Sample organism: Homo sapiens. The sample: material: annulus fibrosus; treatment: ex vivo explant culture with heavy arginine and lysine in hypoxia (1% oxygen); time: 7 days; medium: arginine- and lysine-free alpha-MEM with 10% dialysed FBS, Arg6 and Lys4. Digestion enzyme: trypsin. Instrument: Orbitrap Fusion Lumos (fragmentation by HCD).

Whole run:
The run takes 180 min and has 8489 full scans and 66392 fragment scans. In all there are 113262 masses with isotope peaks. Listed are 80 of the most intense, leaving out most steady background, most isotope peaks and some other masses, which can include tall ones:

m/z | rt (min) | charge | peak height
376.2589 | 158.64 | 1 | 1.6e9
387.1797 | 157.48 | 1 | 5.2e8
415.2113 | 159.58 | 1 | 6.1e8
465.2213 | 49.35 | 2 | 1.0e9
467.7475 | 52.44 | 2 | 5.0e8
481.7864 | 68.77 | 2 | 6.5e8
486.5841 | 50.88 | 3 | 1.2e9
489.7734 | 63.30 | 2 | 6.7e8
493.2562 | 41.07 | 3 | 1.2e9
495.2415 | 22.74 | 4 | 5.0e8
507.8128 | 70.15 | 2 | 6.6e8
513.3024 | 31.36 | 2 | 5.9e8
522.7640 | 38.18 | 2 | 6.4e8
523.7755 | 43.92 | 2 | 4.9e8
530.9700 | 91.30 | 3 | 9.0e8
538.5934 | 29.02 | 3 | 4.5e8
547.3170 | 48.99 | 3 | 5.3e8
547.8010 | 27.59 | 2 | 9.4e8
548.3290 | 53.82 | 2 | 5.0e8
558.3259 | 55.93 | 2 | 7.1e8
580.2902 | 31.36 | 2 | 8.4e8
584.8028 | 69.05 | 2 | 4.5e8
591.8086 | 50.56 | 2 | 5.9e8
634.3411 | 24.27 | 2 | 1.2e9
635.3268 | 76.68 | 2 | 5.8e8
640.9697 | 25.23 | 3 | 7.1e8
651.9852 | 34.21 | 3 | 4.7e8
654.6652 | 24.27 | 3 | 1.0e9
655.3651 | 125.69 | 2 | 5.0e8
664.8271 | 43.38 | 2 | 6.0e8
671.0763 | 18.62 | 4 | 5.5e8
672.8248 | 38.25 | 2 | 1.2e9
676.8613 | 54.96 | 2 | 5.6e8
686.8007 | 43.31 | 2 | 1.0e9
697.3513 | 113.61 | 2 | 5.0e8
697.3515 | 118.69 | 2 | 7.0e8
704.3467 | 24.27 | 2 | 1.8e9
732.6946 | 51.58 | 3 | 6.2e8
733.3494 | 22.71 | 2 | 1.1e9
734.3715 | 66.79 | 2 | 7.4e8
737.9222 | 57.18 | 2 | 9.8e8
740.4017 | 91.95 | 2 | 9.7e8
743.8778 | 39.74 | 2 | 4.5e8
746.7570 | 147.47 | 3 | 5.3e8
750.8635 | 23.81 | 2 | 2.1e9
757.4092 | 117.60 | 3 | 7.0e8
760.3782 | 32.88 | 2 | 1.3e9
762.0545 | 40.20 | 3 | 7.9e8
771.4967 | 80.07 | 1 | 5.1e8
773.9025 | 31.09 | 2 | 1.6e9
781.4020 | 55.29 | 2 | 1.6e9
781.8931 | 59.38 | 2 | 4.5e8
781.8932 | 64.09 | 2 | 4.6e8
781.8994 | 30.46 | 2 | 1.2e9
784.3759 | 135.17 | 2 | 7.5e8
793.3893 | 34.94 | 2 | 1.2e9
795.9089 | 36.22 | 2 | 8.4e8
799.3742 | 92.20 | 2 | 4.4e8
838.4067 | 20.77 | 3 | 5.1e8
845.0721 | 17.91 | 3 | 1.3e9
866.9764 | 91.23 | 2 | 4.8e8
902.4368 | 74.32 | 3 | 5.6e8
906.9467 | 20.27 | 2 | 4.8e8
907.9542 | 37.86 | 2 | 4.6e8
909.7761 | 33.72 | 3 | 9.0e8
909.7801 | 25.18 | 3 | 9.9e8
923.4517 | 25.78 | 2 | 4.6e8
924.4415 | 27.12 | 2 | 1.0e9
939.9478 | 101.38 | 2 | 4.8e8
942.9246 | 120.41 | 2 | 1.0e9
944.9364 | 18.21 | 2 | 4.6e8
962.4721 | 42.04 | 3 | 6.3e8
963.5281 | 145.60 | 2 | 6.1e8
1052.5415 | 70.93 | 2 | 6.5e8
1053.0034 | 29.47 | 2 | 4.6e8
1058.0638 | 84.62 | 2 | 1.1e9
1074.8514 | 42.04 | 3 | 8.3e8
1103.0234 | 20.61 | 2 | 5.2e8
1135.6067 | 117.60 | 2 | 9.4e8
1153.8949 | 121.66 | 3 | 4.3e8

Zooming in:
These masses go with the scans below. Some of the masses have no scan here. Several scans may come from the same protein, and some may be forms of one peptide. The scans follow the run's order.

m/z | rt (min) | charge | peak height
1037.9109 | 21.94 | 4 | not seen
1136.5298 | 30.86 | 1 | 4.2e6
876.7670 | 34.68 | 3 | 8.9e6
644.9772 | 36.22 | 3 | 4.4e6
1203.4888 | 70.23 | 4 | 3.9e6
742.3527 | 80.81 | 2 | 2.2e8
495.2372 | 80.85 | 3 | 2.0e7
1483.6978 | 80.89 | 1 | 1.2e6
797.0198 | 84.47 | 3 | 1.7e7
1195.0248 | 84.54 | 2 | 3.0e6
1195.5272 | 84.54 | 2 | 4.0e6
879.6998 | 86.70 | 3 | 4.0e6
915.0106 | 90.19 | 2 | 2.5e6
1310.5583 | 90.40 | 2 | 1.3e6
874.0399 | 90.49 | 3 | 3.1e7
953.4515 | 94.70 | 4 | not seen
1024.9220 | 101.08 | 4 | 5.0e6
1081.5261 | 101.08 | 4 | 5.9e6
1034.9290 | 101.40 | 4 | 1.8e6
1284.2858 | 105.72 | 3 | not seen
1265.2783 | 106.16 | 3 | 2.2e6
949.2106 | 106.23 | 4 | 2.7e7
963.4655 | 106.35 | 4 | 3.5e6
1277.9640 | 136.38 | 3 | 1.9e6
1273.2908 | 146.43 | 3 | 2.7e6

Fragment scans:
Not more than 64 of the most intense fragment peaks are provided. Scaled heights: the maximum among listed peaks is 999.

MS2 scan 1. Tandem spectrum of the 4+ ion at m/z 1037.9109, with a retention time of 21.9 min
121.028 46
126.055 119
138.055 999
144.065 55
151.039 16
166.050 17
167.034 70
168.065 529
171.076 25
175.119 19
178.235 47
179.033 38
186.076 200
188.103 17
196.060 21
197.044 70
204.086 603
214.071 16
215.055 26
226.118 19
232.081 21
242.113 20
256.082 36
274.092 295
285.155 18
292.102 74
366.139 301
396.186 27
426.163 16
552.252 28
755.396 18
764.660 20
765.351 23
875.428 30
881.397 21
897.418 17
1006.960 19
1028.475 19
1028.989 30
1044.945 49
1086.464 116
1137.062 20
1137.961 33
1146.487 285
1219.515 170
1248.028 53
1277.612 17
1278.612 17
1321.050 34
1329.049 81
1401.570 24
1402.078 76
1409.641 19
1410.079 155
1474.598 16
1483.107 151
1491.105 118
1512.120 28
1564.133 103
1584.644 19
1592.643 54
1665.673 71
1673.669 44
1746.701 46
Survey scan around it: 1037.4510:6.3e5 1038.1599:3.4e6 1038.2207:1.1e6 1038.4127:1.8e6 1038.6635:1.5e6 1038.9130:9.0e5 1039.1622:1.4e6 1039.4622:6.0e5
Fragment ions: none
Peptide call: unassigned

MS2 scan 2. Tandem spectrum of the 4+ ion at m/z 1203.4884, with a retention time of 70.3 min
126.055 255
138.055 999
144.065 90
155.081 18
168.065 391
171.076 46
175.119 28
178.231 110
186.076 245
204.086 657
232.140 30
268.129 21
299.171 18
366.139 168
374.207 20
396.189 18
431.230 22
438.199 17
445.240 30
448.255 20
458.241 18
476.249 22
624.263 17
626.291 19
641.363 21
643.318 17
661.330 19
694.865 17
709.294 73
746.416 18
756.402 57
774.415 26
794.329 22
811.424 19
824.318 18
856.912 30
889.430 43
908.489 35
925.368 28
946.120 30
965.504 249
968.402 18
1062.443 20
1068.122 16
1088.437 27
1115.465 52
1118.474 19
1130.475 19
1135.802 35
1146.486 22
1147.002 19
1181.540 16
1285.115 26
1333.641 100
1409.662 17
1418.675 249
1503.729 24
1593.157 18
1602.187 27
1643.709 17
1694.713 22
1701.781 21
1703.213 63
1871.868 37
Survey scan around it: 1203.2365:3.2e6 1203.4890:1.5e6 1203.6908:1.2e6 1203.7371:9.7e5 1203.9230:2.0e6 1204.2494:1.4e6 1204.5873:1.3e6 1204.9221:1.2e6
Fragment ions: y_1 (175.119), y_2 (232.140), y_6 (709.294), y_7 (824.318), y_8 (925.368), y_9 (1088.437), b_10 (968.402), b_11 (1115.465), HexNAc fragment (138.055), HexNAc fragment (144.065), HexNAc-2H2O (168.065), HexNAc-H2O (186.076), HexNAc (204.086), HexHexNAc (366.139), Y0+++ (1068.122), Y1+++ (1135.802), Y1++ (1703.213)
Peptide call: GGNSNGALC(+57.02)HFPFLYNNHNYTDC(+57.02)TSEGR with an N-glycan of about 1607 Da, composition not settled, taking the precursor as the M+2 isotope peak
Conf.: 0.90
From: Fibronectin (FN1, P02751)

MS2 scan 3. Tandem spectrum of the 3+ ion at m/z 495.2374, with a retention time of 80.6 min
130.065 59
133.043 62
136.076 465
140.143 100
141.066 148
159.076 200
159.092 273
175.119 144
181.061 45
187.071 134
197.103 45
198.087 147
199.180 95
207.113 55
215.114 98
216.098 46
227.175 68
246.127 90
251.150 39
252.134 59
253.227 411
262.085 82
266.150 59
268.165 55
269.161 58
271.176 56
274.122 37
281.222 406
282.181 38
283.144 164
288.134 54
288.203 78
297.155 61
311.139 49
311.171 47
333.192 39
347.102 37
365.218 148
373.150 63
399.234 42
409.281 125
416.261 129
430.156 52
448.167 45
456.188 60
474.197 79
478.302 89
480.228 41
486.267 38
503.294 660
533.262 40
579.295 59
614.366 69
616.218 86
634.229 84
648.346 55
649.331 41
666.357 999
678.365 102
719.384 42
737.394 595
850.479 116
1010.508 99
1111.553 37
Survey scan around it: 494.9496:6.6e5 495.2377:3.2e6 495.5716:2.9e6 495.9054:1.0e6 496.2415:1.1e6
Fragment ions: y_1 (175.119), y_2 (288.203), y_3 (416.261), y_4 (503.294), y_5 (666.357), y_6 (737.394), y_7 (850.479), y_8 (1010.508), y_9 (1111.553), b_2 (187.071), b_3 (373.150), b_4 (474.197), b_5 (634.229), y_2-NH3 (271.176), y_3-NH3 (399.234), y_4-NH3 (486.267), y_5-H2O (648.346), y_6-H2O (719.384), b_4-H2O (456.188), b_5-H2O (616.218), a_2 (159.076), internal SQ-H2O (198.087), internal SQ (216.098), internal C(+57.02)I-CO (246.127), internal TC(+57.02) (262.085), internal C(+57.02)I (274.122), internal WT (288.134), internal WTC(+57.02)-H2O (430.156), internal WTC(+57.02) (448.167), imm C(cam) (133.043), imm Y (136.076), imm W (159.092)
Peptide call: GEWTC(+57.02)IAYSQLR
Conf.: 0.99
From: Fibronectin (FN1, P02751)

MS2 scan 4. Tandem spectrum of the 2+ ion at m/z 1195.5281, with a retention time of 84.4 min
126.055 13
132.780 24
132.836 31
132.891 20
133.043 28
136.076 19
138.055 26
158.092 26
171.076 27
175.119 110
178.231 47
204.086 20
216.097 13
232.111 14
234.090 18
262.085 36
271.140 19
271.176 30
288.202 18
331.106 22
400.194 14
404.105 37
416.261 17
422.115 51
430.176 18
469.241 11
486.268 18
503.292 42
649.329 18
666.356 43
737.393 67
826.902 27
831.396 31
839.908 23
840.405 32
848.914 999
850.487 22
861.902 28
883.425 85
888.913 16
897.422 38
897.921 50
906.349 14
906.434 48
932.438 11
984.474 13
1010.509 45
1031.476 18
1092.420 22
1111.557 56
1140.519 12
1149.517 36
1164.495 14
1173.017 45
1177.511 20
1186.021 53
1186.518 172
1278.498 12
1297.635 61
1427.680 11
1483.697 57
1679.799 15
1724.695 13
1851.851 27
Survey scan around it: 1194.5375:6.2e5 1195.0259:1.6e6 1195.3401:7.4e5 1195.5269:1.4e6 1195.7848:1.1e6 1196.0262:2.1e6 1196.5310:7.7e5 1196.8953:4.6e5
Fragment ions: y_1 (175.119), y_2 (288.202), y_3 (416.261), y_4 (503.292), y_5 (666.356), y_6 (737.393), y_8 (1010.509), y_9 (1111.557), y_10 (1297.635), y_12 (1483.697), y_14++ (848.914), y_15++ (906.434), y_17++ (984.474), b_2 (262.085), b_3 (422.115), b_8 (906.349), b_10 (1092.420), b_11 (1278.498), y_1-NH3 (158.092), y_2-NH3 (271.176), y_4-NH3 (486.268), y_14-NH3 (1679.799), y_14-H2O++ (839.908), y_14-NH3++ (840.405), y_15-H2O++ (897.422), y_15-NH3++ (897.921), y_16-NH3 (1851.851), b_3-H2O (404.105), a_1 (133.043), a_2 (234.090), precursor-H2O++ (1186.021), precursor-NH3++ (1186.518), internal SQ (216.097), internal GRGE (400.194), imm Y (136.076)
Peptide call: C(+57.02)TC(+57.02)VGN(+0.98)GRGEWTC(+57.02)IAYSQLR at M+1
Conf.: 0.90
From: Fibronectin (FN1, P02751)

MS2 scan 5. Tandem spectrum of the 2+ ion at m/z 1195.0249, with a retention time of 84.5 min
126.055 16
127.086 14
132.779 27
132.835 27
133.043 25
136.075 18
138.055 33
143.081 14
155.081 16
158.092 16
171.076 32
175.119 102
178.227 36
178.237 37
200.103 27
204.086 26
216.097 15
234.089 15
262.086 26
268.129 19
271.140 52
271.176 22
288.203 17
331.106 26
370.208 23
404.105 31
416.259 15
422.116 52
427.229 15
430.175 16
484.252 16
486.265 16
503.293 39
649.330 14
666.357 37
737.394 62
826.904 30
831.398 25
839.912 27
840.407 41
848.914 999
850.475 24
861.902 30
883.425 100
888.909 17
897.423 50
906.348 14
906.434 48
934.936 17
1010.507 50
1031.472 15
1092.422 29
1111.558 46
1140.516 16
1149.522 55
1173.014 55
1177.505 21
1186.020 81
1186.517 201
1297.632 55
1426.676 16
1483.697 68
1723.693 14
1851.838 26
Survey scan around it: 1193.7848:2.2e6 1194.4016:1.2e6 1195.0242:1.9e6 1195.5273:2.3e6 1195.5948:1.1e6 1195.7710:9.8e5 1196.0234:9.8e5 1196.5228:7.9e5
Relative to scan 3, the neutral mass is about 905.34 Da heavier. Recurring here: scan 3's y_2, y_3, y_4, y_5, y_6, y_7, y_8 and y_9. Moved by the same mass: that scan's b_2 to 1092.422 (b_10 here).
Fragment ions: y_1 (175.119), y_2 (288.203), y_3 (416.259), y_4 (503.293), y_5 (666.357), y_6 (737.394), y_7 (850.475), y_8 (1010.507), y_9 (1111.558), y_10 (1297.632), y_11 (1426.676), y_12 (1483.697), y_14++ (848.914), y_15++ (906.434), y_16++ (934.936), b_2 (262.086), b_3 (422.116), b_8 (906.348), b_10 (1092.422), b_15 (1723.693), y_1-NH3 (158.092), y_2-NH3 (271.176), y_4-NH3 (486.265), y_14-H2O++ (839.912), y_14-NH3++ (840.407), y_15-H2O++ (897.423), y_16-NH3 (1851.838), b_3-H2O (404.105), a_1 (133.043), a_2 (234.089), precursor-H2O++ (1186.020), precursor-NH3++ (1186.517), internal SQ (216.097), imm Y (136.075)
Peptide call: C(+57.02)TC(+57.02)VGN(+0.98)GRGEWTC(+57.02)IAYSQLR
Conf.: 0.99
From: Fibronectin (FN1, P02751)

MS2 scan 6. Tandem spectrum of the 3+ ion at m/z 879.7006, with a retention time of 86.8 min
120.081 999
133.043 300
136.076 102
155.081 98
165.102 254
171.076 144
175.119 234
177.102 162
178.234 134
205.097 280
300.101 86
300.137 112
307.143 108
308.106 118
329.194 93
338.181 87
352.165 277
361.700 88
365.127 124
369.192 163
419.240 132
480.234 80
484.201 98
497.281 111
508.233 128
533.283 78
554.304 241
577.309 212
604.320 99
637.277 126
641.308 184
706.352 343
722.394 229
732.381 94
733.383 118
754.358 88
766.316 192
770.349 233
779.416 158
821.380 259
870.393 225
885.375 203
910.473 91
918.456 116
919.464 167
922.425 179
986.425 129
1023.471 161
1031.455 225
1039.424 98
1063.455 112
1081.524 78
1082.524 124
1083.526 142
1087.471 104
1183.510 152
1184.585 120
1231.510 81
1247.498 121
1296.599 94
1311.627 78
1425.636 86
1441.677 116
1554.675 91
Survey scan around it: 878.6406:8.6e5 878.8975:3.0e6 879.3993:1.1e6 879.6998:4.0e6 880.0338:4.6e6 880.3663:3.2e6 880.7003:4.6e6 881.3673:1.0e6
Fragment ions: y_1 (175.119), y_2 (338.181), y_5 (641.308), y_6 (770.349), y_7 (885.375), y_8 (986.425), y_9 (1087.471), y_10 (1247.498), y_18++ (1063.455), b_2 (205.097), b_3 (352.165), y_5-CH4SO (577.309), y_6-CH4SO (706.352), y_7-CH4SO (821.380), y_8-CH4SO (922.425), y_9-CH4SO (1023.471), y_10-CH4SO (1183.510), y_12-CH4SO (1425.636), y_13-CH4SO (1554.675), y_18-CH4SO++ (1031.455), a_2 (177.102), internal PMA (300.137), internal GFC(+57.02) (365.127), internal PMAAH (508.233), internal PMAAHE (637.277), imm F (120.081), imm C(cam) (133.043), imm Y (136.076)
Peptide call: FGFC(+57.02)PMAAHEEIC(+57.02)TTN(+0.98)EGVM(+15.99)YR
Conf.: 0.99
From: Fibronectin (FN1, P02751)

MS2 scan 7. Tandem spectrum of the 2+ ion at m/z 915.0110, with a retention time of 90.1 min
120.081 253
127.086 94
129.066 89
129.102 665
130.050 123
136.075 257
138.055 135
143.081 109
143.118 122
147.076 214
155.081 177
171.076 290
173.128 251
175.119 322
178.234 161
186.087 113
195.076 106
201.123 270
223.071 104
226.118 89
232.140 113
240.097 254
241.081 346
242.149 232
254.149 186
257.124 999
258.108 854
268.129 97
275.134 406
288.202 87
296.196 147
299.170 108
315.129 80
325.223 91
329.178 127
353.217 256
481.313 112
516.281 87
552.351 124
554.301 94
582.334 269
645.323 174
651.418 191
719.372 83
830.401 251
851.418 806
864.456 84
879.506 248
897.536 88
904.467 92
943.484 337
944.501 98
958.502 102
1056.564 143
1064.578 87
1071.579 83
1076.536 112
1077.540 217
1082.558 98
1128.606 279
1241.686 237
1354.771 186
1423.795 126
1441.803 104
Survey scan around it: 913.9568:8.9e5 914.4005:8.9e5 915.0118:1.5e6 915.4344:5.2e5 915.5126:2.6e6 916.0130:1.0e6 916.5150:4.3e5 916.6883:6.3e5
Fragment ions: y_1 (147.076), y_2 (275.134), b_6 (552.351), b_7 (651.418), b_11 (1128.606), b_12 (1241.686), b_13 (1354.771), b_14 (1441.803), y_1-H2O (129.066), y_1-NH3 (130.050), y_2-H2O (257.124), y_2-NH3 (258.108), b_14-H2O (1423.795), a_2 (143.118), internal PGV (254.149), internal GQL (299.170), internal EGQ (315.129), internal PGVV (353.217), internal PGVVY (516.281), internal PGVVYE (645.323), imm Y (136.075)
Peptide call: GLKPGVVYEGQLISIQQ
Conf.: 0.99
From: Fibronectin (FN1, P02751)

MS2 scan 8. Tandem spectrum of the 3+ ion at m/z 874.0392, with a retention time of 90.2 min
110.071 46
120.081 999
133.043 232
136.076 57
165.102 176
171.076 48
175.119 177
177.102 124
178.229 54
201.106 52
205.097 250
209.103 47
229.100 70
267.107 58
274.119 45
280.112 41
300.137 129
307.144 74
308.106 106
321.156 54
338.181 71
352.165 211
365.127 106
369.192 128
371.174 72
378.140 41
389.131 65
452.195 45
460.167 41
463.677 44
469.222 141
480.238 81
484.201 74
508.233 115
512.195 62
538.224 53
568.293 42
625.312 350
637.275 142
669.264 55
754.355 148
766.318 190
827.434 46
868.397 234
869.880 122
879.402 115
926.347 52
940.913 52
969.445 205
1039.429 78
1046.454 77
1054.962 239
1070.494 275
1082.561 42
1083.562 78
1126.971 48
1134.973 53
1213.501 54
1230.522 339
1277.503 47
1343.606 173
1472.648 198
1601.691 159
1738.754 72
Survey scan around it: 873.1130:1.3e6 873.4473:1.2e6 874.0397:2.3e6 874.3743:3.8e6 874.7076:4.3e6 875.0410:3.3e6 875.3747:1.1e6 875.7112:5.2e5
Relative to scan 6, the neutral mass is about 16.98 Da lighter. Shared peaks include scan 6's b_2, b_3, y_1 and y_2. Shifted by that mass, divided by the ion's charge: that scan's y_7 to 868.397, y_8 to 969.445, y_9 to 1070.494, y_10 to 1230.522, y_18++ to 1054.962.
Fragment ions: y_1 (175.119), y_2 (338.181), y_3 (469.222), y_4 (568.293), y_5 (625.312), y_6 (754.355), y_7 (868.397), y_8 (969.445), y_9 (1070.494), y_10 (1230.522), y_11 (1343.606), y_12 (1472.648), y_13 (1601.691), y_14 (1738.754), y_14++ (869.880), y_16++ (940.913), y_18++ (1054.962), y_19++ (1134.973), b_2 (205.097), b_3 (352.165), b_4 (512.195), b_11 (1277.503), y_2-NH3 (321.156), y_3-NH3 (452.195), y_10-NH3 (1213.501), y_18-NH3++ (1046.454), a_2 (177.102), a_4 (484.201), internal PM-CO (201.106), internal AH (209.103), internal PM (229.100), internal HE (267.107), internal FC(+57.02)-CO (280.112), internal PMA (300.137), internal FC(+57.02) (308.106), internal GFC(+57.02) (365.127), internal PMAA (371.174), internal C(+57.02)PM (389.131), internal C(+57.02)PMA (460.167), internal PMAAH (508.233), internal PMAAHE (637.275), imm H (110.071), imm F (120.081), imm C(cam) (133.043), imm Y (136.076)
Peptide call: FGFC(+57.02)PMAAHEEIC(+57.02)TTNEGVMYR
Conf.: 0.99
From: Fibronectin (FN1, P02751)

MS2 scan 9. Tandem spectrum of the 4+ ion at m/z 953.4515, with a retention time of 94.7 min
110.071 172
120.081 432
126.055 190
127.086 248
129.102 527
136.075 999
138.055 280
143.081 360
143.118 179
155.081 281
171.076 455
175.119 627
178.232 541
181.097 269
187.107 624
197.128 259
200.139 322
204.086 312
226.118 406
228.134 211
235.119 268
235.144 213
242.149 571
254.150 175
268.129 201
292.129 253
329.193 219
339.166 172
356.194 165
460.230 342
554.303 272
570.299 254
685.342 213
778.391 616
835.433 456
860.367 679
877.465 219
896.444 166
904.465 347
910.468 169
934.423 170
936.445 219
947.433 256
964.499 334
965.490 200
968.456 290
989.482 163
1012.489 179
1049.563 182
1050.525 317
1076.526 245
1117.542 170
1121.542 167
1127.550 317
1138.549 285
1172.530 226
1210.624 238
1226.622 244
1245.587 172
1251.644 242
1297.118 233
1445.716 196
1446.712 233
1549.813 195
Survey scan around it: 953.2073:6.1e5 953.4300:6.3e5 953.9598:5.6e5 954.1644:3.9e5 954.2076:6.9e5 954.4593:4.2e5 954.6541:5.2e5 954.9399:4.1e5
Fragment ions: y_6 (778.391), y_7 (877.465), y_8 (964.499), y_9 (1127.550), y_10 (1226.622), y_23++ (1297.118), b_2 (143.081), b_3 (242.149), y_1-H2O (129.102), internal PQPH (460.230), internal PQPHPQ (685.342), imm H (110.071), imm Y (136.075)
Peptide call: AAVYQ(+0.98)PQPHPQPPPYGHC(+57.02)VTDSGVVYSVGM(+15.99)QWLK
Conf.: 0.20
Next best: AAVYQPQ(+0.98)PHPQPPPYGHC(+57.02)VTDSGVVYSVGM(+15.99)QWLK [0.15]; AAVYQPQPHPQ(+0.98)PPPYGHC(+57.02)VTDSGVVYSVGM(+15.99)QWLK [0.15]; AAVYQPQPHPQPPPYGHC(+57.02)VTDSGVVYSVGM(+15.99)QWLK at M+1 [0.05]
From: Fibronectin (FN1, P02751), if the peptide is right

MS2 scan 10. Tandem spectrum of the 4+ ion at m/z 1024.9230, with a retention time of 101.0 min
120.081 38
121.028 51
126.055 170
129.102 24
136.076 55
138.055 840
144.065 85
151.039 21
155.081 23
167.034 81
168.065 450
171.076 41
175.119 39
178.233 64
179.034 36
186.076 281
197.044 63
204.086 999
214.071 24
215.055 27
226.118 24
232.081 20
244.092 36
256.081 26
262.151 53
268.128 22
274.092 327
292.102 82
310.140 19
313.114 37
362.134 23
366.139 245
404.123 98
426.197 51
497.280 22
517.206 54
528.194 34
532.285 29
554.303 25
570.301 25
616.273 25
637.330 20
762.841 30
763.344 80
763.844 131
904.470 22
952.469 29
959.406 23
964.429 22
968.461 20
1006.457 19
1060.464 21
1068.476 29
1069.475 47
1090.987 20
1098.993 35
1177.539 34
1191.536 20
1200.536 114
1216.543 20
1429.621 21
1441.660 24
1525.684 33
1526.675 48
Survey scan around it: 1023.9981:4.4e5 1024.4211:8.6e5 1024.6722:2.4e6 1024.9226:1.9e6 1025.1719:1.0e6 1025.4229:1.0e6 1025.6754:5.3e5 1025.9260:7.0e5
Fragment ions: y_4 (532.285), b_2 (244.092), b_3 (404.123), b_4 (517.206), b_5 (616.273), b_8 (959.406), b_9 (1060.464), y_1-H2O (129.102), HexNAc fragment (138.055), HexNAc fragment (144.065), HexNAc-2H2O (168.065), HexNAc-H2O (186.076), HexNAc (204.086), HexHexNAc (366.139), Hex2HexNAc (528.194), Y0++ (1098.993), Y1++ (1200.536), imm F (120.081), imm Y (136.076)
Peptide call: DQC(+57.02)IVDDITYNVNDTFHK with an N-glycan of about 1899 Da, composition not settled, taking the precursor as the M+1 isotope peak
Conf.: 0.90
From: Fibronectin (FN1, P02751)

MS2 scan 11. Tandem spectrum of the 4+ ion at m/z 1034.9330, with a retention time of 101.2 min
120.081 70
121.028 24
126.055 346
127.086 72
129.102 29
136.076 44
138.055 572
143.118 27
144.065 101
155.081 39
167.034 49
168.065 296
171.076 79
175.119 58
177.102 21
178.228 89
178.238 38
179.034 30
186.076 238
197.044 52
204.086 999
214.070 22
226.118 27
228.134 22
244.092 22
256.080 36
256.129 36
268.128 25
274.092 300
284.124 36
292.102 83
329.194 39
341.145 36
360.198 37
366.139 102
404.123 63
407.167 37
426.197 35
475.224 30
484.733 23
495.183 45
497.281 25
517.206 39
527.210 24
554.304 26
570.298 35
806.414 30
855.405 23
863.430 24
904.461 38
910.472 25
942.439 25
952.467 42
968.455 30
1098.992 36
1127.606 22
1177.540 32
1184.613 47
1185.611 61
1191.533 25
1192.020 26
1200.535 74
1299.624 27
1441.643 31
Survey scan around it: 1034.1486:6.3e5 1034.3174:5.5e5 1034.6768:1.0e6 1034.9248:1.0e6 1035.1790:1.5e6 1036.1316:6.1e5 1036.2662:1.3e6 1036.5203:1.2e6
Fragment ions: none
Peptide call: unknown

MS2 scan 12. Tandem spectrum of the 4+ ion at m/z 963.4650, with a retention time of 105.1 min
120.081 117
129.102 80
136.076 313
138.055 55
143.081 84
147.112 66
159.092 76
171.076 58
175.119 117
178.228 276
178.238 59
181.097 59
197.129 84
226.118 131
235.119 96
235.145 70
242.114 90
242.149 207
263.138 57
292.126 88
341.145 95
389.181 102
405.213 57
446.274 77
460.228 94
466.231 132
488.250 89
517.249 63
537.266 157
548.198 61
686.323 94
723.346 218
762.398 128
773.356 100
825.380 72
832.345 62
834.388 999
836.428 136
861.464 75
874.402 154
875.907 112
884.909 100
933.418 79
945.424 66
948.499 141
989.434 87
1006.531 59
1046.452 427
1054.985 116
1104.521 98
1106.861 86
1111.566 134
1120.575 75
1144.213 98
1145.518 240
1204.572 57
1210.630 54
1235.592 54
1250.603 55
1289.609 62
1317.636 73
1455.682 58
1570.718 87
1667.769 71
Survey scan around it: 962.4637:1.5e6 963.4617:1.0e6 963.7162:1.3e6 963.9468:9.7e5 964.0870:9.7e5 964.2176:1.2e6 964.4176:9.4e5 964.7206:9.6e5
Fragment ions: y_1 (147.112), y_3 (446.274), y_6 (762.398), y_7 (861.464), y_8 (948.499), y_9 (1111.566), y_10 (1210.630), y_23++ (1317.636), y_29+++ (1106.861), b_2 (143.081), b_3 (242.149), b_4 (405.213), b_15++ (836.428), b_33+++ (1235.592), y_1-H2O (129.102), y_8-NH3++ (466.231), internal YQP (389.181), internal PQPH (460.228), internal VYQP (488.250), imm Y (136.076), imm W (159.092)
Peptide call: AAVYQPQPHPQPPPYGH(+57.02)C(+57.02)VTDSGVVYSVGMQWLK
Conf.: 0.25
Next best: AAVYQPQPH(+57.02)PQPPPYGHC(+57.02)VTDSGVVYSVGMQWLK [0.05]
From: Fibronectin (FN1, P02751), if the peptide is right

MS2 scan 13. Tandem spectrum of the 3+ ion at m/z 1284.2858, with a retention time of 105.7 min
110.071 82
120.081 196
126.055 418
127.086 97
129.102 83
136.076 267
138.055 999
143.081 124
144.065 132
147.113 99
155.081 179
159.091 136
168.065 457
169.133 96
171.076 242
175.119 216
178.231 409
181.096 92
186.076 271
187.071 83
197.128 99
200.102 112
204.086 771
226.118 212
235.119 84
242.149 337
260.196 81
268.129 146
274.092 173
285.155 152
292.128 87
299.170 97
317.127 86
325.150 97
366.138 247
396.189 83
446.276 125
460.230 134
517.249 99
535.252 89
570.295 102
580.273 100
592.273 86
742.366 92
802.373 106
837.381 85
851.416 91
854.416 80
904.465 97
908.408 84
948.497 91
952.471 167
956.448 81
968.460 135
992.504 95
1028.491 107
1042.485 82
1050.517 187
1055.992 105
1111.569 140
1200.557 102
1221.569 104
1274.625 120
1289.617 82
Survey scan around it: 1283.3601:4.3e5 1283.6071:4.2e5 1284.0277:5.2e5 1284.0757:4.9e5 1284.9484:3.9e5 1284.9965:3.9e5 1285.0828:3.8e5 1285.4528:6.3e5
Fragment ions: none
Peptide call: unknown

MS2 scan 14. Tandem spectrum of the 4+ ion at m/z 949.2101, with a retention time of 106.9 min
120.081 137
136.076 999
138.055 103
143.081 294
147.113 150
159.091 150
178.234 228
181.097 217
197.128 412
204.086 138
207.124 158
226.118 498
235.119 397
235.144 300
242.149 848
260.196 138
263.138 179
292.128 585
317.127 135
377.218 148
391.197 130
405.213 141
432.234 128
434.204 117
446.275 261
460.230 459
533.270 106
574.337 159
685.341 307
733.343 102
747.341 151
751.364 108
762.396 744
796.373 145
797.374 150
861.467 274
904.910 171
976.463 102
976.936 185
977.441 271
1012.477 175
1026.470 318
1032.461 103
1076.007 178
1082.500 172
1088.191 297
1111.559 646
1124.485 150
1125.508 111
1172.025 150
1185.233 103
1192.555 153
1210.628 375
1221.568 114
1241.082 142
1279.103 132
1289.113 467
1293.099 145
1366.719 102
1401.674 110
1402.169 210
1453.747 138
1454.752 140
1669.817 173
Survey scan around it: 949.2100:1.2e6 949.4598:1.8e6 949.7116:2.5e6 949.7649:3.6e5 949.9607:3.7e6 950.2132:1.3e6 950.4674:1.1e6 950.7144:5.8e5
Fragment ions: y_1 (147.113), y_2 (260.196), y_3 (446.275), y_4 (574.337), y_6 (762.396), y_7 (861.467), y_9 (1111.559), y_10 (1210.628), y_12 (1366.719), y_13 (1453.747), y_15 (1669.817), y_23++ (1289.113), y_25++ (1401.674), b_2 (143.081), b_3 (242.149), b_4 (405.213), b_5 (533.270), a_4 (377.218), internal PH-CO (207.124), internal QP (226.118), internal PH (235.119), internal VY-CO (235.144), internal VY (263.138), internal YQ (292.128), internal GMQ (317.127), internal VYQ (391.197), internal PQPH (460.230), internal PQPHPQ (685.341), imm Y (136.076), imm W (159.091), y_25++ M+1 (1402.169), y_13 M+1 (1454.752)
Peptide call: AAVYQPQPHPQPPPYGHC(+57.02)VTDSGVVYSVGMQWLK
Conf.: 0.99
From: Fibronectin (FN1, P02751)

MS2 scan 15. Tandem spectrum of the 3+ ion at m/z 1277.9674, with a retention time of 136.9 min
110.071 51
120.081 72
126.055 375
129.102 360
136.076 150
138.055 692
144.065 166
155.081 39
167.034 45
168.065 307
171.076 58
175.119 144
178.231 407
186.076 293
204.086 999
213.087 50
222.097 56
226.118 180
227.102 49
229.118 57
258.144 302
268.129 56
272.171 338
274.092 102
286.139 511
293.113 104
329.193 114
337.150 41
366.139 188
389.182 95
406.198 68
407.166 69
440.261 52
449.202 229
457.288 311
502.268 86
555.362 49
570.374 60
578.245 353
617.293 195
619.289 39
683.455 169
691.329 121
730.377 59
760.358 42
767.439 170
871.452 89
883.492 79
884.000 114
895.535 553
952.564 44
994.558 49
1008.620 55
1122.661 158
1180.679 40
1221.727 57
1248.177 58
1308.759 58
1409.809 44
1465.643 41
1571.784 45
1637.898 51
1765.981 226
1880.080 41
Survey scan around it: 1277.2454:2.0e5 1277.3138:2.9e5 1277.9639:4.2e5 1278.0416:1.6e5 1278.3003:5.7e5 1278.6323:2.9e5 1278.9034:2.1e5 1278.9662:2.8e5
Fragment ions: y_4 (457.288), y_5 (570.374), y_6 (683.455), y_8 (895.535), y_9 (1008.620), y_10 (1122.661), y_11 (1221.727), y_12 (1308.759), y_13 (1409.809), y_17 (1765.981), y_17++ (883.492), y_23++ (1248.177), b_2 (286.139), b_3 (449.202), b_4 (578.245), b_5 (691.329), y_4-NH3 (440.261), b_2-H2O (268.129), a_1 (129.102), a_2 (258.144), internal PQY (389.182), internal YEL (406.198), internal PQYL (502.268), internal PQYLD (617.293), internal PQYLDL (730.377), imm Y (136.076), y_17++ M+1 (884.000)
Peptide call: (+57.02)-VEYELSEEGDEPQYLDLPSTATSVNIPDLLPGRK
Conf.: 0.40
From: Fibronectin (FN1, P02751), if the peptide is right

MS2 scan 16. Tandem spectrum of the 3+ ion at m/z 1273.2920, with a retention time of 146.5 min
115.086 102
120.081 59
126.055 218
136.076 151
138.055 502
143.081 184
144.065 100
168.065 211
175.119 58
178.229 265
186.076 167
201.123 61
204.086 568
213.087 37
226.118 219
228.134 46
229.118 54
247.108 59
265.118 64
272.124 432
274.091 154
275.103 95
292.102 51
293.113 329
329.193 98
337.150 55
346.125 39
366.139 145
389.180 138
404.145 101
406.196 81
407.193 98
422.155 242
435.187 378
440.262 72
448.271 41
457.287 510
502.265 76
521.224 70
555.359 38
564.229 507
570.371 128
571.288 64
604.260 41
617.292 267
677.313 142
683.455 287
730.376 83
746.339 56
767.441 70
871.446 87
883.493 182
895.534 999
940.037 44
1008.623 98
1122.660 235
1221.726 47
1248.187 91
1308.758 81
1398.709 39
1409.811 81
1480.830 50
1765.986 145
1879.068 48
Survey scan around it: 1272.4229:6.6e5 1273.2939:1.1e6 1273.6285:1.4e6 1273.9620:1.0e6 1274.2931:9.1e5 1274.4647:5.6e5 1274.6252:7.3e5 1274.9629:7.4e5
Fragment ions: y_4 (457.287), y_5 (570.371), y_6 (683.455), y_8 (895.534), y_8++ (448.271), y_9 (1008.623), y_10 (1122.660), y_11 (1221.726), y_12 (1308.758), y_13 (1409.811), y_17 (1765.986), y_17++ (883.493), y_18 (1879.068), y_18++ (940.037), y_23++ (1248.187), y_26++ (1398.709), b_1 (143.081), b_2 (272.124), b_3 (435.187), b_4 (564.229), b_5 (677.313), y_4-NH3 (440.262), b_6-H2O (746.339), a_1 (115.086), a_3 (407.193), internal LS (201.123), internal PD (213.087), internal PQ (226.118), internal NI (228.134), internal LD (229.118), internal EY-CO (265.118), internal EY-H2O (275.103), internal EY (293.113), internal SEE (346.125), internal PQY (389.180), internal EYE-H2O (404.145), internal YEL (406.196), internal EYE (422.155), internal PQYL (502.265), internal PQYLD (617.292), internal PQYLDL (730.376), imm Y (136.076)
Peptide call: (+43.01)-VEYELSEEGDEPQYLDLPSTATSVNIPDLLPGRK
Conf.: 0.90
From: Fibronectin (FN1, P02751)

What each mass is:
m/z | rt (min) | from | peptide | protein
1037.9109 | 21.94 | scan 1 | not assigned | -
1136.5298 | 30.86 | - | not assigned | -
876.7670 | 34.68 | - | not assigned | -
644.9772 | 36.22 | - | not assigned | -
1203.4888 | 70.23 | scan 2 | GGNSNGALC(+57.02)HFPFLYNNHNYTDC(+57.02)TSEGR carrying about 1607 Da of N-glycan of unsettled composition, taking the precursor as the M+2 isotope peak | FN1
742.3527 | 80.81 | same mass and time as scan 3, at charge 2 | GEWTC(+57.02)IAYSQLR | FN1
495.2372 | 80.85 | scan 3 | GEWTC(+57.02)IAYSQLR | FN1
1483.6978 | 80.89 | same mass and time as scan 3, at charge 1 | GEWTC(+57.02)IAYSQLR | FN1
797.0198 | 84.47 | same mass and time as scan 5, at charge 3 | C(+57.02)TC(+57.02)VGN(+0.98)GRGEWTC(+57.02)IAYSQLR | FN1
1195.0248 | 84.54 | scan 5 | C(+57.02)TC(+57.02)VGN(+0.98)GRGEWTC(+57.02)IAYSQLR | FN1
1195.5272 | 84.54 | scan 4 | C(+57.02)TC(+57.02)VGN(+0.98)GRGEWTC(+57.02)IAYSQLR at M+1 | FN1
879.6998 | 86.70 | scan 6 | FGFC(+57.02)PMAAHEEIC(+57.02)TTN(+0.98)EGVM(+15.99)YR | FN1
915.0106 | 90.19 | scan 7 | GLKPGVVYEGQLISIQQ | FN1
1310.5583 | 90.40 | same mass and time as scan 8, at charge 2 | FGFC(+57.02)PMAAHEEIC(+57.02)TTNEGVMYR | FN1
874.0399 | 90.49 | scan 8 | FGFC(+57.02)PMAAHEEIC(+57.02)TTNEGVMYR | FN1
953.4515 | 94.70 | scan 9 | AAVYQ(+0.98)PQPHPQPPPYGHC(+57.02)VTDSGVVYSVGM(+15.99)QWLK (only a guess) | FN1, if the peptide is right
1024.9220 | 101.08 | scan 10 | DQC(+57.02)IVDDITYNVNDTFHK plus an N-glycan near 1899 Da; its composition is open, taking the precursor as the M+1 isotope peak | FN1
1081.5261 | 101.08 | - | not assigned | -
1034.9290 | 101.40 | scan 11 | not assigned | -
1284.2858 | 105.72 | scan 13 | not assigned | -
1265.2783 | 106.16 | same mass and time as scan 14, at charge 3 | AAVYQPQPHPQPPPYGHC(+57.02)VTDSGVVYSVGMQWLK | FN1
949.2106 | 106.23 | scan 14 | AAVYQPQPHPQPPPYGHC(+57.02)VTDSGVVYSVGMQWLK | FN1
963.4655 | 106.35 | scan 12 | AAVYQPQPHPQPPPYGH(+57.02)C(+57.02)VTDSGVVYSVGMQWLK (only a guess) | FN1, if the peptide is right
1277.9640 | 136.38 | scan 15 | (+57.02)-VEYELSEEGDEPQYLDLPSTATSVNIPDLLPGRK (only a guess) | FN1, if the peptide is right
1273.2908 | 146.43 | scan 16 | (+43.01)-VEYELSEEGDEPQYLDLPSTATSVNIPDLLPGRK | FN1

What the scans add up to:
- Scans 2, 3, 4, 5, 6, 7, 8, 10, 14 and 16: 8 peptides of Fibronectin (FN1, P02751). These scans cover residues 291-324, 412-439, 458-479, 496-533, 670-686 and 752-785 of its 2477 residues. Scans 9, 12 and 15 may belong here too.